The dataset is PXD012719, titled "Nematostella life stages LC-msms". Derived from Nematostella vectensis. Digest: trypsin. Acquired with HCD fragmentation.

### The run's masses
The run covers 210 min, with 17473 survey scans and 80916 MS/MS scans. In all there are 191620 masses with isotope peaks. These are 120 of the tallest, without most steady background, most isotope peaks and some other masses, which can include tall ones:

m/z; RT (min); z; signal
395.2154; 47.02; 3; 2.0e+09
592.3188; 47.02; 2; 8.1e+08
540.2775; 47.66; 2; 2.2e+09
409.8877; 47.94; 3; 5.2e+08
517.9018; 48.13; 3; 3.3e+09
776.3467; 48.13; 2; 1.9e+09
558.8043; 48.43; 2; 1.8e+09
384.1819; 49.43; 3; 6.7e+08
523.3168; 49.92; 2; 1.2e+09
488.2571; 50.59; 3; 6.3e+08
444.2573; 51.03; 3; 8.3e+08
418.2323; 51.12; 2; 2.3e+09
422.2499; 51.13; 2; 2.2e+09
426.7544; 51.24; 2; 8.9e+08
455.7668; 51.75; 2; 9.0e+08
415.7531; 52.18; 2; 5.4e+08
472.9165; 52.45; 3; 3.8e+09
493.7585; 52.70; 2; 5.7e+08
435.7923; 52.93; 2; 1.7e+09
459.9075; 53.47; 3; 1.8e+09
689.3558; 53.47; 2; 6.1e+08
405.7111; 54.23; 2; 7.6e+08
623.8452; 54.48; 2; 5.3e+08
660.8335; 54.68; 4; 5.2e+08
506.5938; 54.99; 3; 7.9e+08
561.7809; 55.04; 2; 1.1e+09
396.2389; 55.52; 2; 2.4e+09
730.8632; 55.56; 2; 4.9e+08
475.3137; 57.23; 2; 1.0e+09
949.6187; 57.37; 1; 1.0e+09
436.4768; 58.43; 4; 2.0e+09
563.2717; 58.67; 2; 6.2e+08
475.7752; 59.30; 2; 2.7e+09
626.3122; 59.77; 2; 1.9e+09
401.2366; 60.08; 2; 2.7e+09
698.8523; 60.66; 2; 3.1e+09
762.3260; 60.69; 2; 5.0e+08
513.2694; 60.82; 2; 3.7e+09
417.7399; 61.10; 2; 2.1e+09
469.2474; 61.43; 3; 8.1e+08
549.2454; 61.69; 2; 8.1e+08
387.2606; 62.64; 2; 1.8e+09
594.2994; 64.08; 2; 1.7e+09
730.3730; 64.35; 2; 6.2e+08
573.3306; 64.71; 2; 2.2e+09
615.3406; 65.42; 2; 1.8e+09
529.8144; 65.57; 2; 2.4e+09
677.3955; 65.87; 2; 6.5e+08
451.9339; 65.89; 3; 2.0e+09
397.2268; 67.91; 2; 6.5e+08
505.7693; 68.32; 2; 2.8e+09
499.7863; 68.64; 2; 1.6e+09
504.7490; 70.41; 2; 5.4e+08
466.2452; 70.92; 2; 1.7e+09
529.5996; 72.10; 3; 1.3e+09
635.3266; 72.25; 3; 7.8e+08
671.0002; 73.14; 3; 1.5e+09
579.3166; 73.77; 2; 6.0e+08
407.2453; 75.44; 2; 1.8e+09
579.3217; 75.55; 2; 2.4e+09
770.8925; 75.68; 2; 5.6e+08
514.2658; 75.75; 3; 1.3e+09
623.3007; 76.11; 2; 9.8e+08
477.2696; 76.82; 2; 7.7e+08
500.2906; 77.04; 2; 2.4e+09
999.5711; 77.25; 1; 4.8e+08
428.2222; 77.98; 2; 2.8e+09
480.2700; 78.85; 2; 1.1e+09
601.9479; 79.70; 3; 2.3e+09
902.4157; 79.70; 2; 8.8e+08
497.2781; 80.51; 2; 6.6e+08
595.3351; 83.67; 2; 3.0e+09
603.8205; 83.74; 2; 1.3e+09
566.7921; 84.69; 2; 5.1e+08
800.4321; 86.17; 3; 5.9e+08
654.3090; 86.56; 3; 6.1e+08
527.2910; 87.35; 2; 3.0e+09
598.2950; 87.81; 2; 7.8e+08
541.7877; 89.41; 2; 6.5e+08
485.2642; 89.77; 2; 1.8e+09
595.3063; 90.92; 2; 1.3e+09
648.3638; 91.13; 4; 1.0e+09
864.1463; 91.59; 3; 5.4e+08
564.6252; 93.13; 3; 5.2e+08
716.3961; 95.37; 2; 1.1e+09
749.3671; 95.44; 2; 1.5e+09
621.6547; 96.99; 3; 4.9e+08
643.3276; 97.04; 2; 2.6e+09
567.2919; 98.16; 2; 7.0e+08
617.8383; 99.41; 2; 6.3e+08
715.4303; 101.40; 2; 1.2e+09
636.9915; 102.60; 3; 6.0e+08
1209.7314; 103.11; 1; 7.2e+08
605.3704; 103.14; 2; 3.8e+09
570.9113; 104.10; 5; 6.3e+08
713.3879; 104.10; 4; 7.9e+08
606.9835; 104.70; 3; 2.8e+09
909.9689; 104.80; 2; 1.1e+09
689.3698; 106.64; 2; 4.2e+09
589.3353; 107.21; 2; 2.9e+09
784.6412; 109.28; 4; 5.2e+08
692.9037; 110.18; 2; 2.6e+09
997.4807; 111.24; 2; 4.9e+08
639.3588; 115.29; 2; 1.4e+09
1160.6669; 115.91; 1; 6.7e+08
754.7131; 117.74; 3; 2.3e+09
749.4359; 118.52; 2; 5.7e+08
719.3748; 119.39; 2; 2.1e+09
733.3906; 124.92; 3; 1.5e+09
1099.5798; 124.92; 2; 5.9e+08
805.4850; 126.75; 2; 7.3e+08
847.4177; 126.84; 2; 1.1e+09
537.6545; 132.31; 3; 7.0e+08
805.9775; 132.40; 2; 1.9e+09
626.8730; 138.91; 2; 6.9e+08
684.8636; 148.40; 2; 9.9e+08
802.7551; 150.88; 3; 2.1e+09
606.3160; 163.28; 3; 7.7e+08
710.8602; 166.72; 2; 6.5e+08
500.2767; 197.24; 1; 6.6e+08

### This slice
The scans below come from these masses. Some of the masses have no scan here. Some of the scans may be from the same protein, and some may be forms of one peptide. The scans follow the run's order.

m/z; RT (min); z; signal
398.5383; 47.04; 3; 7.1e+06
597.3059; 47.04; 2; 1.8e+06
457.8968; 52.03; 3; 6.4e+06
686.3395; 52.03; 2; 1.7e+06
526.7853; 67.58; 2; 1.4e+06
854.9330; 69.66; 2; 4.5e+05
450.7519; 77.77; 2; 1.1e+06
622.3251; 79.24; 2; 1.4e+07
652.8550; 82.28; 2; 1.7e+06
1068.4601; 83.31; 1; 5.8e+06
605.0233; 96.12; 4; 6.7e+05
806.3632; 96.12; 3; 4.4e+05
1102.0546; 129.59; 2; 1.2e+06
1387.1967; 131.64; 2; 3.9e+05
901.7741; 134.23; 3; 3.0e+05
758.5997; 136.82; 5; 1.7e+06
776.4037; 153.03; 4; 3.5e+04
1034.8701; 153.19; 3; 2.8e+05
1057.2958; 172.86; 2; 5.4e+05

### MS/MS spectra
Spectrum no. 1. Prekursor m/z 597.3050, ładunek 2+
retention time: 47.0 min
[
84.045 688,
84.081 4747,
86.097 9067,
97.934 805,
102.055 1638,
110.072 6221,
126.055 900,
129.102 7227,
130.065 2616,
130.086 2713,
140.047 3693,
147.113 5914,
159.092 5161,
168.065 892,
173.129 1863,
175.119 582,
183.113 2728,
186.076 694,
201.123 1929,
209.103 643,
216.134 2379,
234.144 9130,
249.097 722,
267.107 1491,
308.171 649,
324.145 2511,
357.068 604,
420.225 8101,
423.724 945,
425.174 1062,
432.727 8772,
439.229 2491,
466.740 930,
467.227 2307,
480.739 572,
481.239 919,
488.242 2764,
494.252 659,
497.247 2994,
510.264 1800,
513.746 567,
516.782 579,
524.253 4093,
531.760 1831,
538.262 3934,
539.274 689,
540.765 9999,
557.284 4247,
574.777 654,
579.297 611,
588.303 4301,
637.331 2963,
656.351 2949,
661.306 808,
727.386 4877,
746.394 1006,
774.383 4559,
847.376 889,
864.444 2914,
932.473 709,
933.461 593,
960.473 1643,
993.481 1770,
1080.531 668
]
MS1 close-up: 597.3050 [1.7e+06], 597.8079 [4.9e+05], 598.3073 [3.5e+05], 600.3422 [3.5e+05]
Annotated peaks:
mz,ion
147.113,y_1 +K
234.144,y_2 +S
420.225,y_3 +W
557.284,y_4 +H
656.351,y_5 +V
727.386,y_6 +A
864.444,y_7 +H
432.727,y_7²⁺
993.481,y_8 +E
497.247,y_8²⁺
1080.531,y_9 +S
540.765,y_9²⁺
201.123,b_2 +IS
467.227,b_4 +EH
538.262,b_5 +A
637.331,b_6 +V
774.383,b_7 +H
960.473,b_8 +W
480.739,b_8²⁺
524.253,b_9²⁺ +S
129.102,y_1-H2O
130.086,y_1-NH3
216.134,y_2-H2O
539.274,y_4-H2O
423.724,y_7-H2O²⁺
488.242,y_8-H2O²⁺
531.760,y_9-H2O²⁺
183.113,b_2-H2O
173.129,a_2
439.229,a_4
510.264,a_5
746.394,a_7
932.473,a_8
588.303,prec-H2O²⁺
209.103,HA internal
249.097,EH-H2O internal
267.107,EH internal
308.171,HAV internal
324.145,HW internal
494.252,AVHW internal
84.045,immonium E-H2O
84.081,immonium K-NH3
86.097,immonium L/I
102.055,immonium E
110.072,immonium H
159.092,immonium W
Best match: ISEHAVHWSK (confidence 0.99)
From: thioredoxin-dependent peroxiredoxin (NEMVEDRAFT_v1g188090, A7SC77)

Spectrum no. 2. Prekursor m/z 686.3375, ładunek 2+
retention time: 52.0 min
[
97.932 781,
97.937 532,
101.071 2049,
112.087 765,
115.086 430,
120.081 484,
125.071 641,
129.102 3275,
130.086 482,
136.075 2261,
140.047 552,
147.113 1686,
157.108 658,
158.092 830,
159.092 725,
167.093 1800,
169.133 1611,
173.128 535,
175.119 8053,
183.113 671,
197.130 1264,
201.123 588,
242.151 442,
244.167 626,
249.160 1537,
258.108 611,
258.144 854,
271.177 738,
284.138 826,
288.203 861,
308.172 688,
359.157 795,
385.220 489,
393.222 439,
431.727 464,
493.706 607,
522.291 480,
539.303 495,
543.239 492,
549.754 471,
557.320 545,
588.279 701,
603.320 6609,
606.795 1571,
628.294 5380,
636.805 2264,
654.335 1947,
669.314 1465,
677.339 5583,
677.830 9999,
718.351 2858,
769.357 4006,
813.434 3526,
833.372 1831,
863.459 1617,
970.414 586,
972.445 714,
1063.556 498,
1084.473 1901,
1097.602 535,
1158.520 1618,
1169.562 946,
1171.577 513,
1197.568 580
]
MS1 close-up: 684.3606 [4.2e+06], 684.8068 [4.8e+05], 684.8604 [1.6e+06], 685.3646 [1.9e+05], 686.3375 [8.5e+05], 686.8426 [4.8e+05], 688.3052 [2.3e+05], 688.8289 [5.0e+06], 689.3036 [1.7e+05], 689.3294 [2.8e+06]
Annotated peaks:
mz,ion
175.119,y_1 +R
288.203,y_2 +I
603.320,y_5 +SNN
718.351,y_6 +D
833.372,y_7 +D
588.279,y_9²⁺ +WR
636.805,y_10²⁺ +P
197.130,b_2 +VP
539.303,b_4 +WR
654.335,b_5 +D
769.357,b_6 +D
1084.473,b_9 +SNN
1197.568,b_10 +I
157.108,y_1-H2O
158.092,y_1-NH3
271.177,y_2-NH3
385.220,y_3-NH3
972.445,y_8-NH3
1158.520,y_9-NH3
628.294,y_10-NH3²⁺
169.133,a_2
1169.562,a_10
677.339,prec-H2O²⁺
677.830,prec-NH3²⁺
284.138,PW internal
112.087,immonium R-NH3
159.092,immonium W
Best match: VPWRDDSNNIR (confidence 0.90)
From: Glutamate dehydrogenase (NEMVEDRAFT_v1g227888, A7RFX2)

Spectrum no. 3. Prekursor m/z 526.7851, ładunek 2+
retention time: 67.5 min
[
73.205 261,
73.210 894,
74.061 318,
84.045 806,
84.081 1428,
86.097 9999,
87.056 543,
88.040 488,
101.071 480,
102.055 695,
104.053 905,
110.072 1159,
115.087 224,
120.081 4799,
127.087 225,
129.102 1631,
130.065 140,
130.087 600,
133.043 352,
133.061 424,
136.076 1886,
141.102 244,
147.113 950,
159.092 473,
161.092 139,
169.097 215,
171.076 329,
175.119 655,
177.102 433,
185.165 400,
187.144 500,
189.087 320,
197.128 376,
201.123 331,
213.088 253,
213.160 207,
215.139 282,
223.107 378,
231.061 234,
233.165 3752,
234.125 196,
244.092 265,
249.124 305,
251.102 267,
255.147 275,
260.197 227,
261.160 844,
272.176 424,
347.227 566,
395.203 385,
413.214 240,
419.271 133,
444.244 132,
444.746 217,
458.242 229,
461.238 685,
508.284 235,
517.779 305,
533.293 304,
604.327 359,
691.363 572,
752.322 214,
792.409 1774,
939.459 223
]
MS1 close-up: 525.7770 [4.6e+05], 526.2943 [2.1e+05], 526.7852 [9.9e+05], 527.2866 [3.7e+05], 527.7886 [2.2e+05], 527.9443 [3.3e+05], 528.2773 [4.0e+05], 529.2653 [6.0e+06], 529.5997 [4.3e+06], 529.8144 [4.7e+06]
Annotated peaks:
mz,ion
147.113,y_1 +K
260.197,y_2 +L
347.227,y_3 +S
533.293,y_5 +AD
604.327,y_6 +A
691.363,y_7 +S
792.409,y_8 +T
261.160,b_2 +LF
129.102,y_1-H2O
130.087,y_1-NH3
444.244,y_4-H2O
461.238,y_9-H2O²⁺
233.165,a_2
517.779,prec-H2O²⁺
161.092,TS-CO internal
171.076,TS-H2O internal
189.087,TS internal
201.123,SL internal
249.124,FT internal
74.061,immonium T
84.081,immonium K-NH3
86.097,immonium L/I
88.040,immonium D
120.081,immonium F
Best match: LFTSAADSLK (confidence 0.99)
From: BRO1 domain-containing protein (NEMVEDRAFT_v1g183877, A7RZU6)

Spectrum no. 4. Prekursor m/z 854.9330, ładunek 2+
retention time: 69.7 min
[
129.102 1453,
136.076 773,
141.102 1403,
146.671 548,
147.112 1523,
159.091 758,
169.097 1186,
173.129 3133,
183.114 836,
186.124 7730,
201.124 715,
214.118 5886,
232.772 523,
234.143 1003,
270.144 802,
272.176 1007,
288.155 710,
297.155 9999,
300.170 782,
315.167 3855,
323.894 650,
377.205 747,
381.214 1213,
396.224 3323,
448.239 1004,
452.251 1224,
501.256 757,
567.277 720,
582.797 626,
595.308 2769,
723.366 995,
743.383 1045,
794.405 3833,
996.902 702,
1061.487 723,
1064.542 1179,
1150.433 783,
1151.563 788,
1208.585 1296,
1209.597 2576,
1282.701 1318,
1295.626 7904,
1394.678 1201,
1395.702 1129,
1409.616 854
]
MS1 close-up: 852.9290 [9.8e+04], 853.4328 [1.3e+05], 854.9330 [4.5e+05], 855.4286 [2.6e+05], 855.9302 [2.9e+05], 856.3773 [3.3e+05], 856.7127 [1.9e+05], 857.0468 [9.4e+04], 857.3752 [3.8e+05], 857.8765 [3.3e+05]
Annotated peaks:
mz,ion
147.112,y_1 +K
377.205,y_3 +TE
448.239,y_4 +A
595.308,y_5 +F
723.366,y_6 +Q
794.405,y_7 +A
1064.542,y_10 +GNV
1151.563,y_11 +S
1208.585,y_12 +G
1295.626,y_13 +S
1394.678,y_14 +V
214.118,b_2 +NV
315.167,b_3 +T
129.102,y_1-H2O
567.277,y_11-H2O²⁺
297.155,b_3-H2O
396.224,b_4-H2O
186.124,a_2
173.129,VT-CO internal
183.114,VT-H2O internal
201.124,VT internal
270.144,TVS-H2O internal
288.155,TVS internal
Best match: NVTVSGSGNVAQFATEK (confidence 0.99)
From: Glutamate dehydrogenase (NEMVEDRAFT_v1g227888, A7RFX2)

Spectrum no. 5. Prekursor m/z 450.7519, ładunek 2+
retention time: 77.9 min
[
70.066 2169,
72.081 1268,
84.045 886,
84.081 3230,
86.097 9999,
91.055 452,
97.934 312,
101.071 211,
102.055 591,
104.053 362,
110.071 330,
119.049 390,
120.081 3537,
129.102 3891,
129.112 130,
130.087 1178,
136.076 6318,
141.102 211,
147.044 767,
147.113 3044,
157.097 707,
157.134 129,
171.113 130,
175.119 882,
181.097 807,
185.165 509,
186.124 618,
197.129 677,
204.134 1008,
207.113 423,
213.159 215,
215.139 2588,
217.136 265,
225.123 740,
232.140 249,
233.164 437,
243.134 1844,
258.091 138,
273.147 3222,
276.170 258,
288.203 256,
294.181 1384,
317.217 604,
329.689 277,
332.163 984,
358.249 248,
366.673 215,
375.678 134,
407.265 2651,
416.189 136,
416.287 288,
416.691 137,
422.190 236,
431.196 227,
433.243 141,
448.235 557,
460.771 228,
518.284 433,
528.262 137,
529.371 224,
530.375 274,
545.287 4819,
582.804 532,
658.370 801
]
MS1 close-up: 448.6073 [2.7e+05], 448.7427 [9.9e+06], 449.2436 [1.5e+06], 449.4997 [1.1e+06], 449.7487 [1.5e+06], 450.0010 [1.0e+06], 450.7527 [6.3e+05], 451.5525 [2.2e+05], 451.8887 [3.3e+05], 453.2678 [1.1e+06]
Annotated peaks:
mz,ion
175.119,y_1 +R
288.203,y_2 +L
448.235,y_3 +C[+57.0215]
545.287,y_4 +P
273.147,y_4²⁺
658.370,y_5 +L
329.689,y_5²⁺
243.134,b_2 +EL
528.262,y_4-NH3
225.123,b_2-H2O
102.055,a_1
215.139,a_2
258.091,PC[+57.0215] internal
70.066,immonium P
84.045,immonium E-H2O
86.097,immonium L/I
129.112,immonium R
Best match: ELLPC[+57.0215]LR (confidence 0.98)
From: NADP-dependent oxidoreductase domain-containing protein (NEMVEDRAFT_v1g166341, A7S4K0)

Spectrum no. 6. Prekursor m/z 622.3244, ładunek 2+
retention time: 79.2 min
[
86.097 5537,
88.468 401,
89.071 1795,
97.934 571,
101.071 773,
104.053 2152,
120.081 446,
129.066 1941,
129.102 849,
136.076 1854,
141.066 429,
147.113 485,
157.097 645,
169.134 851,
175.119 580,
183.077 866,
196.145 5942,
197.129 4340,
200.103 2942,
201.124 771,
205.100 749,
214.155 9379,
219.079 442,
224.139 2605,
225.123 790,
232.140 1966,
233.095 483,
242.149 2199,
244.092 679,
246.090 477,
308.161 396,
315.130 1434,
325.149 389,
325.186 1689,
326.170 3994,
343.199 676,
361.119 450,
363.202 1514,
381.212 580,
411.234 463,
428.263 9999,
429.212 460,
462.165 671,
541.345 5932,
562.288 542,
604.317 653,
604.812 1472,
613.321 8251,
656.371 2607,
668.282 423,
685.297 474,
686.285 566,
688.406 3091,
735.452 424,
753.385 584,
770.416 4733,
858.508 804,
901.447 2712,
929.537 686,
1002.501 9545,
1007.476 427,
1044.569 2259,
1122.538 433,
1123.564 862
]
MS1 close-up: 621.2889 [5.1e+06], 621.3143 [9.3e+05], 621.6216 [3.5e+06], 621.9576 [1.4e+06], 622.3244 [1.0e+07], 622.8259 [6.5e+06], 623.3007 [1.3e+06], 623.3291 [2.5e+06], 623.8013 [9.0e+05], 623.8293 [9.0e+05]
Annotated peaks:
mz,ion
175.119,y_1 +R
232.140,y_2 +G
428.263,y_4 +PV
541.345,y_5 +L
656.371,y_6 +D
770.416,y_7 +N
901.447,y_8 +M
1002.501,y_9 +T
242.149,b_2 +QI
343.199,b_3 +T
411.234,y_4-NH3
753.385,y_7-NH3
224.139,b_2-H2O
225.123,b_2-NH3
325.186,b_3-H2O
326.170,b_3-NH3
685.297,b_6-H2O
686.285,b_6-NH3
101.071,a_1
214.155,a_2
613.321,prec-H2O²⁺
129.102,VG-CO internal
157.097,VG internal
169.134,PV-CO internal
197.129,PV internal
205.100,TM-CO internal
233.095,TM internal
246.090,MN internal
361.119,MND internal
462.165,TMND internal
86.097,immonium L/I
104.053,immonium M
Best match: QITMNDLPVGR (confidence 0.99)
From: thioredoxin-dependent peroxiredoxin (NEMVEDRAFT_v1g188090, A7SC77)

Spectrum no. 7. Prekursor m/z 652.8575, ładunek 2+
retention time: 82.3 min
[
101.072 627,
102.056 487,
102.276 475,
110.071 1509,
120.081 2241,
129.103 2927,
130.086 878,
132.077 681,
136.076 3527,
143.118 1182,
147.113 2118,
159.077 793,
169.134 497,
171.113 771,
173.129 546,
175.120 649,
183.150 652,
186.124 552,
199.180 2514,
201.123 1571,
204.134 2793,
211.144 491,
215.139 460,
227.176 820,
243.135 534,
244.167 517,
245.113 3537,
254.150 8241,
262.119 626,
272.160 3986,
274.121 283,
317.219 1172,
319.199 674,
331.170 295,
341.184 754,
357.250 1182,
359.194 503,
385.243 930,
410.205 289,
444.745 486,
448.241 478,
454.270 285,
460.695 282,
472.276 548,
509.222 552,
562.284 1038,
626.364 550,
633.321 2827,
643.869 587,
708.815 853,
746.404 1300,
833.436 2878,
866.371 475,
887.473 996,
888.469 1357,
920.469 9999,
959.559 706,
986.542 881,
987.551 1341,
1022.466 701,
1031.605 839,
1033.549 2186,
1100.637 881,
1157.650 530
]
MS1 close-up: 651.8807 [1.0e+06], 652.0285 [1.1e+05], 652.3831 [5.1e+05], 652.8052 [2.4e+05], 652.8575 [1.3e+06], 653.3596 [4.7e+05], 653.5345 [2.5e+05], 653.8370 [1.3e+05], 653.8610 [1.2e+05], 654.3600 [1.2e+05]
Annotated peaks:
mz,ion
147.113,y_1 +K
319.199,y_3 +TA
448.241,y_4 +E
562.284,y_5 +N
633.321,y_6 +A
746.404,y_7 +L
833.436,y_8 +S
920.469,y_9 +S
1033.549,y_10 +I
159.077,b_2 +AS
272.160,b_3 +L
385.243,b_4 +I
472.276,b_5 +S
129.103,y_1-H2O
130.086,y_1-NH3
201.123,y_2-NH3
254.150,b_3-H2O
454.270,b_5-H2O
244.167,a_3
357.250,a_4
199.180,LI-CO internal
227.176,LI internal
359.194,SSLA internal
102.056,immonium E
Best match: ASLISSLANETAK (confidence 0.99)
From: BRO1 domain-containing protein (NEMVEDRAFT_v1g183877, A7RZU6)
Another precursor seems to contribute: RQDIIFNVIGK (2+), giving y_2 204.134, y_3 317.219, b_5 626.364, b_7 887.473, b_8 986.542

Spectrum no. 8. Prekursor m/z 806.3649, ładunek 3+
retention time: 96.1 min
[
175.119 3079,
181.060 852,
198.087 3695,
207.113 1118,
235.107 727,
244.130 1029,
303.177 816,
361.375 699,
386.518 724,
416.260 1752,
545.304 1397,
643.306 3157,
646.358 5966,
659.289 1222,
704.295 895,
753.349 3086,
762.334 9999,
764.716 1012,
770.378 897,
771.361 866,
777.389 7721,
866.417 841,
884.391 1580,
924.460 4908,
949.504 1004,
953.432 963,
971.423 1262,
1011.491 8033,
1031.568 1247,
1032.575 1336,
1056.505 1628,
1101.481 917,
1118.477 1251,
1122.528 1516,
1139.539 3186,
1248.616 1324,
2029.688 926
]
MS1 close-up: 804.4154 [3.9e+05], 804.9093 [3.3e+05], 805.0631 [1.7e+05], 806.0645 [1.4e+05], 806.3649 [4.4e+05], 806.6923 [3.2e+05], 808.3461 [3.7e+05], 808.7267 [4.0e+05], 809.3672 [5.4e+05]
Annotated peaks:
mz,ion
175.119,y_1 +R
303.177,y_2 +Q
416.260,y_3 +L
545.304,y_4 +E
646.358,y_5 +T
777.389,y_6 +M
924.460,y_7 +F
1011.491,y_8 +S
1139.539,y_9 +Q
753.349,b_7
884.391,b_8 +M
971.423,b_9 +S
1122.528,y_9-NH3
207.113,SF-CO internal
235.107,SF internal
Best match: GKSDHEVMSFC[+57.0215]QSFMTELQR (confidence 0.99)
From: Glutamate dehydrogenase (NEMVEDRAFT_v1g227888, A7RFX2)

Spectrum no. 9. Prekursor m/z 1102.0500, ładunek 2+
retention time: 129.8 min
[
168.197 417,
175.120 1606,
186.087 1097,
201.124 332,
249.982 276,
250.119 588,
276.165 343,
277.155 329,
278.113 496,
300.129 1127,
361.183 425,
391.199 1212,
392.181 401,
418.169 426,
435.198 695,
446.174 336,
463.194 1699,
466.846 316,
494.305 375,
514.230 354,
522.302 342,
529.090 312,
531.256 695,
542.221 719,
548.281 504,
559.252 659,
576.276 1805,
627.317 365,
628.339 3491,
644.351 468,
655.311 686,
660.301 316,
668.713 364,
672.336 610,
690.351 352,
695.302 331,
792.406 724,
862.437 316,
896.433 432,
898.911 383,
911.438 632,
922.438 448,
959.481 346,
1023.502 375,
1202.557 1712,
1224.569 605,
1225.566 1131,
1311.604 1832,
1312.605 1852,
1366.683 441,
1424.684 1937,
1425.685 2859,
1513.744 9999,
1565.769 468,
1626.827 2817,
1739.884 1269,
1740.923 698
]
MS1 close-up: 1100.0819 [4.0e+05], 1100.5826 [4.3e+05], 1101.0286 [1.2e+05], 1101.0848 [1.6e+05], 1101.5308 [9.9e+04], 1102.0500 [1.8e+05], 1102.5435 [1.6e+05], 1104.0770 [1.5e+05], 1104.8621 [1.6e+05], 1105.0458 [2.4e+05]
Annotated peaks:
mz,ion
175.120,y_1 +R
276.165,y_2 +T
911.438,y_8
1202.557,y_10 +YQ
1513.744,y_13 +PTL
1626.827,y_14 +L
186.087,b_2 +AN
300.129,b_3 +N
463.194,b_4 +Y
576.276,b_5 +I
559.252,b_5-NH3
672.336,b_6-NH3
435.198,a_4
548.281,a_5
201.124,VT internal
250.119,NY-CO internal
277.155,YI internal
278.113,NY internal
391.199,NYI internal
Best match: ANNYILPTLYQGMYNAVTR picked at isotope +1 (confidence 0.99)
From: NADP-dependent oxidoreductase domain-containing protein (NEMVEDRAFT_v1g166341, A7S4K0)

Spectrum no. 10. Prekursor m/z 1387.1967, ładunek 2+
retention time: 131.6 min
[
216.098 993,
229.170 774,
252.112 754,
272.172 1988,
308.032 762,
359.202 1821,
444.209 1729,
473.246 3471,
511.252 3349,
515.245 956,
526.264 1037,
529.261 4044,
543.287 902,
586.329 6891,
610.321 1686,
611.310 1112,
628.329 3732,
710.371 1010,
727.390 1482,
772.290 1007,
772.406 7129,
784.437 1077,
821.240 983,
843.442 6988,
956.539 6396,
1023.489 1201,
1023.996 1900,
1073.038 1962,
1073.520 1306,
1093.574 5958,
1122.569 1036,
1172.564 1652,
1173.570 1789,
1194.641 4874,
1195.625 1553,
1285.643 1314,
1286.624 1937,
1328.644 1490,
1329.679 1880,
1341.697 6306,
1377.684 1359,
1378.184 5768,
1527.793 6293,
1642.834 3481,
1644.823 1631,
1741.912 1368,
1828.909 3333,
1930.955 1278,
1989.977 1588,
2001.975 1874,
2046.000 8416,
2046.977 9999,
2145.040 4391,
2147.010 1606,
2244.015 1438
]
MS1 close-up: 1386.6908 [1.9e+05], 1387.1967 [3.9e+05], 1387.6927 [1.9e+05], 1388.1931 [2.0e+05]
Annotated peaks:
mz,ion
272.172,y_2 +PR
359.202,y_3 +S
473.246,y_4 +N
586.329,y_5 +I
772.406,y_6 +W
843.442,y_7 +A
956.539,y_8 +L
1093.574,y_9 +H
1194.641,y_10 +T
1341.697,y_11 +F
1527.793,y_13 +SV
1642.834,y_14 +D
1741.912,y_15 +V
1828.909,y_16 +S
2046.000,y_18 +GC[+57.0215]
1023.489,y_18²⁺
2145.040,y_19 +V
1073.038,y_19²⁺
1122.569,y_20²⁺ +V
529.261,b_5
628.329,b_6 +V
727.390,b_7 +V
1285.643,y_23-H2O²⁺
511.252,b_5-H2O
610.321,b_6-H2O
611.310,b_6-NH3
710.371,b_7-NH3
1377.684,prec-H2O²⁺
1378.184,prec-NH3²⁺
216.098,NT internal
444.209,NTEV internal
1023.996,y_18²⁺ iso1
Best match: AINTEVVGC[+57.0215]SVDSVFTHLAWINSPR picked at isotope +1 (confidence 0.99)
From: thioredoxin-dependent peroxiredoxin (NEMVEDRAFT_v1g188090, A7SC77)

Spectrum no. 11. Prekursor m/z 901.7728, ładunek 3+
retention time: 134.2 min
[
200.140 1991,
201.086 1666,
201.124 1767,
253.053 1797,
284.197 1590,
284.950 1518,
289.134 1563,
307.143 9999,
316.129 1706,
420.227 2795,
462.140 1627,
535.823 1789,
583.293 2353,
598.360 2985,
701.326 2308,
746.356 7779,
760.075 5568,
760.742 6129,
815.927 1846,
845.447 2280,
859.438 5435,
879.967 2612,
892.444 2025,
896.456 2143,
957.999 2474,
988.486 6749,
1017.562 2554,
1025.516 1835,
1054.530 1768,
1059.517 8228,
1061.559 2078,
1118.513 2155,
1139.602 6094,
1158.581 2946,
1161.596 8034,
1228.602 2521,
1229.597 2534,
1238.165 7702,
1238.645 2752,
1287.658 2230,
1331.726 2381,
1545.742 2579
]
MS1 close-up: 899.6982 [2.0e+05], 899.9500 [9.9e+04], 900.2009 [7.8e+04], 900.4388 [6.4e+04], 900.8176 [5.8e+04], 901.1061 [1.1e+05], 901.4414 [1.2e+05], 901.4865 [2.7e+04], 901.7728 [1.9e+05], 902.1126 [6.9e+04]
Annotated peaks:
mz,ion
307.143,y_2 +C[+57.0215]K
420.227,y_3 +L
583.293,y_4 +Y
746.356,y_5 +Y
859.438,y_6 +I
988.486,y_7 +E
1059.517,y_8 +A
1158.581,y_9 +V
1228.602,b_11
289.134,y_2-H2O
1229.597,b_11 iso1
Best match: FKEFGLSNYAAWEVAEIYYLC[+57.0215]K picked at isotope +2 (confidence 0.90)
From: NADP-dependent oxidoreductase domain-containing protein (NEMVEDRAFT_v1g166341, A7S4K0)

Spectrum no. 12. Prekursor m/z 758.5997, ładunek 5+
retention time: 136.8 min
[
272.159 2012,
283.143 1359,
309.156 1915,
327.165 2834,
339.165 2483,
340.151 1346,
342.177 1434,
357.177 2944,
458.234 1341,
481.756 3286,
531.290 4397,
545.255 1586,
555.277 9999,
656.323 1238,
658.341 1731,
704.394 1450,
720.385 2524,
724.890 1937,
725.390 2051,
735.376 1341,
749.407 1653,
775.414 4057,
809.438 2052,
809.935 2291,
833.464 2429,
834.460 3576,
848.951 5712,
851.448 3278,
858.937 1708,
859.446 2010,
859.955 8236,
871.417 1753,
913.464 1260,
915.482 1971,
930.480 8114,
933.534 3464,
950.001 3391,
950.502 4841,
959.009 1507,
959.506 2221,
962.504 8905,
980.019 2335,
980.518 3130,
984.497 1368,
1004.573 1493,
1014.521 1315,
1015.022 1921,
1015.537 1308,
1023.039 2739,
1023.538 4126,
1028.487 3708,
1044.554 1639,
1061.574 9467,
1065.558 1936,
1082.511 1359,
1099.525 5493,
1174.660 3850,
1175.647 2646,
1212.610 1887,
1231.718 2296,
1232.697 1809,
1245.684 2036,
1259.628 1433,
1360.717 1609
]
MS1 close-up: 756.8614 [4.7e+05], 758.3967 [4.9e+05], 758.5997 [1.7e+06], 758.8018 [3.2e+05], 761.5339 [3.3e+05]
Annotated peaks:
mz,ion
704.394,y_7
933.534,y_9 +TK
1004.573,y_10 +A
724.890,y_14²⁺
775.414,y_15²⁺ +T
848.951,y_16²⁺ +F
930.480,y_17²⁺ +Y
980.019,y_18²⁺ +V
272.159,b_3 +SAL
458.234,b_4 +W
720.385,b_14²⁺
858.937,b_17²⁺ +GYG
915.482,b_18²⁺ +L
1360.717,y_13-NH3
725.390,y_14²⁺ iso1
859.446,b_17²⁺ iso1
980.518,y_18²⁺ iso1
Best match: SALWGGSLLRPEATGYGLVYFTAEMLATKGDSLKGK picked at isotope +1 (confidence 0.90)
From: Glutamate dehydrogenase (NEMVEDRAFT_v1g227888, A7RFX2)

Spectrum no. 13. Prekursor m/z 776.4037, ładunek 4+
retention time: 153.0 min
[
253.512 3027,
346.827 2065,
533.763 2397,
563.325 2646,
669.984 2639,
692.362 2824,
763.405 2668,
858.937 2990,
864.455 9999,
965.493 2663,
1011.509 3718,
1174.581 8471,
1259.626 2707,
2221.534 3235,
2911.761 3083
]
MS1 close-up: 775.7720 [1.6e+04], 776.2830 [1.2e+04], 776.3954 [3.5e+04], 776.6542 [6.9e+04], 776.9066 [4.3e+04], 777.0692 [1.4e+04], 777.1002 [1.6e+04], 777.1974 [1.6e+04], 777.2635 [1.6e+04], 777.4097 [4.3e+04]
Annotated peaks:
mz,ion
563.325,y_5
692.362,y_6 +E
763.405,y_7 +A
864.455,y_8 +T
1011.509,y_9 +F
1174.581,y_10 +Y
858.937,b_17²⁺
Best match: SALWGGSLLRPEATGYGLVYFTAEMLATK (confidence 0.90)
From: Glutamate dehydrogenase (NEMVEDRAFT_v1g227888, A7RFX2)

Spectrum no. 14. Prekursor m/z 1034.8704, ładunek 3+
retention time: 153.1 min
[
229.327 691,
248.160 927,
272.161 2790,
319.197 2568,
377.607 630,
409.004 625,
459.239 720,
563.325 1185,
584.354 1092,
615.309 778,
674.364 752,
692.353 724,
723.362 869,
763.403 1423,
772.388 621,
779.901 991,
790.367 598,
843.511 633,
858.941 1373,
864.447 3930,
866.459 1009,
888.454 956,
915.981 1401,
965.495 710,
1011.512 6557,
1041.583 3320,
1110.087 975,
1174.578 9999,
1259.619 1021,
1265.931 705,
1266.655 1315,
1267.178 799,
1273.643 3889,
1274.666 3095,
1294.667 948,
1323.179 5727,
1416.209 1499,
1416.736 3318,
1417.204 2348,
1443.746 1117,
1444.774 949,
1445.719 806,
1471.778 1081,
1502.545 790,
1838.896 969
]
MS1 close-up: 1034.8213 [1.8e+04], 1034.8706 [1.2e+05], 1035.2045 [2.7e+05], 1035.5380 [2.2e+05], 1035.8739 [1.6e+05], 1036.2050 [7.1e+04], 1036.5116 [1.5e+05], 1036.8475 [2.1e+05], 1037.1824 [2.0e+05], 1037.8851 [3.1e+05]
The same neutral mass as scan 13, at another charge and at about the same time. Recurring here: scan 13's b_17²⁺, y_5, y_6, y_7, y_8, y_9 and y_10.
Annotated peaks:
mz,ion
248.160,y_2 +TK
319.197,y_3 +A
563.325,y_5 +ML
692.353,y_6 +E
763.403,y_7 +A
864.447,y_8 +T
1011.512,y_9 +F
1174.578,y_10 +Y
1273.643,y_11 +V
1443.746,y_13 +GL
1294.667,y_24²⁺
1323.179,y_25²⁺ +G
1416.209,y_26²⁺ +W
272.161,b_3 +SAL
772.388,b_8
1041.583,b_10 +LR
858.941,b_17²⁺
674.364,y_6-H2O
Best match: SALWGGSLLRPEATGYGLVYFTAEMLATK (confidence 0.99)
From: Glutamate dehydrogenase (NEMVEDRAFT_v1g227888, A7RFX2)

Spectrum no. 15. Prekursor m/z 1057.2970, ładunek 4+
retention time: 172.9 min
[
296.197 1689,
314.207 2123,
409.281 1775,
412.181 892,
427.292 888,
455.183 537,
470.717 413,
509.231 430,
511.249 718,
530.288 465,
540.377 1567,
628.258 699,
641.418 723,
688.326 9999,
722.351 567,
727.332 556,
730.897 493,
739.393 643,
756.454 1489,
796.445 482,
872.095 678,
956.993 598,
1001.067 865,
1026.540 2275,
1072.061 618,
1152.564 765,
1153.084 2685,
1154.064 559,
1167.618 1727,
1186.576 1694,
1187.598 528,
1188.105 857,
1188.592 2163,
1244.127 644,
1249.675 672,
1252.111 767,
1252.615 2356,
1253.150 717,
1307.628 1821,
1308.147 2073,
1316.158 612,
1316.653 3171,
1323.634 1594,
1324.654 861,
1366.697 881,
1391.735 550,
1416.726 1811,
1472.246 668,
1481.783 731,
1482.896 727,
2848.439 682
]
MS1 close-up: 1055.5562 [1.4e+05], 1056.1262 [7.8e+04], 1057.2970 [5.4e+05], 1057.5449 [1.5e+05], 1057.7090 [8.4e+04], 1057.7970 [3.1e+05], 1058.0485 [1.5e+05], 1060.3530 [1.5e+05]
Annotated peaks:
mz,ion
688.326,y_8
1186.576,y_13
1323.634,y_14 +H
956.993,y_19²⁺
1152.564,y_22²⁺ +YEV
1188.105,y_23²⁺ +A
1252.111,y_24²⁺ +Q
1316.158,y_25²⁺ +Q
314.207,b_3 +LLS
427.292,b_4 +L
540.377,b_5 +L
641.418,b_6 +T
756.454,b_7 +D
1167.618,b_11
1307.628,y_25-NH3²⁺
296.197,b_3-H2O
409.281,b_4-H2O
1249.675,b_12-NH3
412.181,PANE internal
511.249,PANEV internal
1252.615,y_24²⁺ iso1
1316.653,y_25²⁺ iso1
Best match: LLSLLTDPANEVQTVQQAYEVYLSLLHGLVNDPGGAGDSK picked at isotope +1 (confidence 0.75); else LLSLLTDPANEVQTVQQ[+0.9840]AYEVYLSLLHGLVNDPGGAGDSK (confidence 0.10)
From: BRO1 domain-containing protein (NEMVEDRAFT_v1g183877, A7RZU6)

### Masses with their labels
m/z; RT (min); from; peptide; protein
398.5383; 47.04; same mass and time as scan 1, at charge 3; ISEHAVHWSK; thioredoxin-dependent peroxiredoxin (A7SC77)
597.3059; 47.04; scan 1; ISEHAVHWSK; thioredoxin-dependent peroxiredoxin (A7SC77)
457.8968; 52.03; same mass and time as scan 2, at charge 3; VPWRDDSNNIR; Glutamate dehydrogenase (A7RFX2)
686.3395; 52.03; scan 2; VPWRDDSNNIR; Glutamate dehydrogenase (A7RFX2)
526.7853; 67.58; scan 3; LFTSAADSLK; BRO1 domain-containing protein (A7RZU6)
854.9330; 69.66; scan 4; NVTVSGSGNVAQFATEK; Glutamate dehydrogenase (A7RFX2)
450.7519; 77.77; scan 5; ELLPC[+57.0215]LR; NADP-dependent oxidoreductase domain-containing protein (A7S4K0)
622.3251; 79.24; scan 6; QITMNDLPVGR; thioredoxin-dependent peroxiredoxin (A7SC77)
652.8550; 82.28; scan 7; ASLISSLANETAK; BRO1 domain-containing protein (A7RZU6)
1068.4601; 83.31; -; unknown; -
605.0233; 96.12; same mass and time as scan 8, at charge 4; GKSDHEVMSFC[+57.0215]QSFMTELQR; Glutamate dehydrogenase (A7RFX2)
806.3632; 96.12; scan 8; GKSDHEVMSFC[+57.0215]QSFMTELQR; Glutamate dehydrogenase (A7RFX2)
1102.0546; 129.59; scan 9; ANNYILPTLYQGMYNAVTR picked at isotope +1; NADP-dependent oxidoreductase domain-containing protein (A7S4K0)
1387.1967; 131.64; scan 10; AINTEVVGC[+57.0215]SVDSVFTHLAWINSPR picked at isotope +1; thioredoxin-dependent peroxiredoxin (A7SC77)
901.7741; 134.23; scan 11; FKEFGLSNYAAWEVAEIYYLC[+57.0215]K picked at isotope +2; NADP-dependent oxidoreductase domain-containing protein (A7S4K0)
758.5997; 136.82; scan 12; SALWGGSLLRPEATGYGLVYFTAEMLATKGDSLKGK picked at isotope +1; Glutamate dehydrogenase (A7RFX2)
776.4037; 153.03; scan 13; SALWGGSLLRPEATGYGLVYFTAEMLATK; Glutamate dehydrogenase (A7RFX2)
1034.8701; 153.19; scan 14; SALWGGSLLRPEATGYGLVYFTAEMLATK; Glutamate dehydrogenase (A7RFX2)
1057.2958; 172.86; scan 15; LLSLLTDPANEVQTVQQAYEVYLSLLHGLVNDPGGAGDSK picked at isotope +1 (uncertain); BRO1 domain-containing protein (A7RZU6)

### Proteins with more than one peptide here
- Scans 1, 6 and 10: 3 peptides of thioredoxin-dependent peroxiredoxin (NEMVEDRAFT_v1g188090, A7SC77). These scans cover residues 44-53, 115-139 and 188-198 of its 251 residues.
- Scans 2, 4, 8, 12, 13 and 14: 5 peptides of Glutamate dehydrogenase (NEMVEDRAFT_v1g227888, A7RFX2). These scans cover residues 71-81, 143-162 and 204-256 of its 455 residues.
- Scans 3, 7 and 15: 3 peptides of BRO1 domain-containing protein (NEMVEDRAFT_v1g183877, A7RZU6). These scans cover residues 44-83 and 207-229 of its 414 residues.
- Scans 5, 9 and 11: 3 peptides of NADP-dependent oxidoreductase domain-containing protein (NEMVEDRAFT_v1g166341, A7S4K0). These scans cover residues 129-169 and 174-180 of its 324 residues.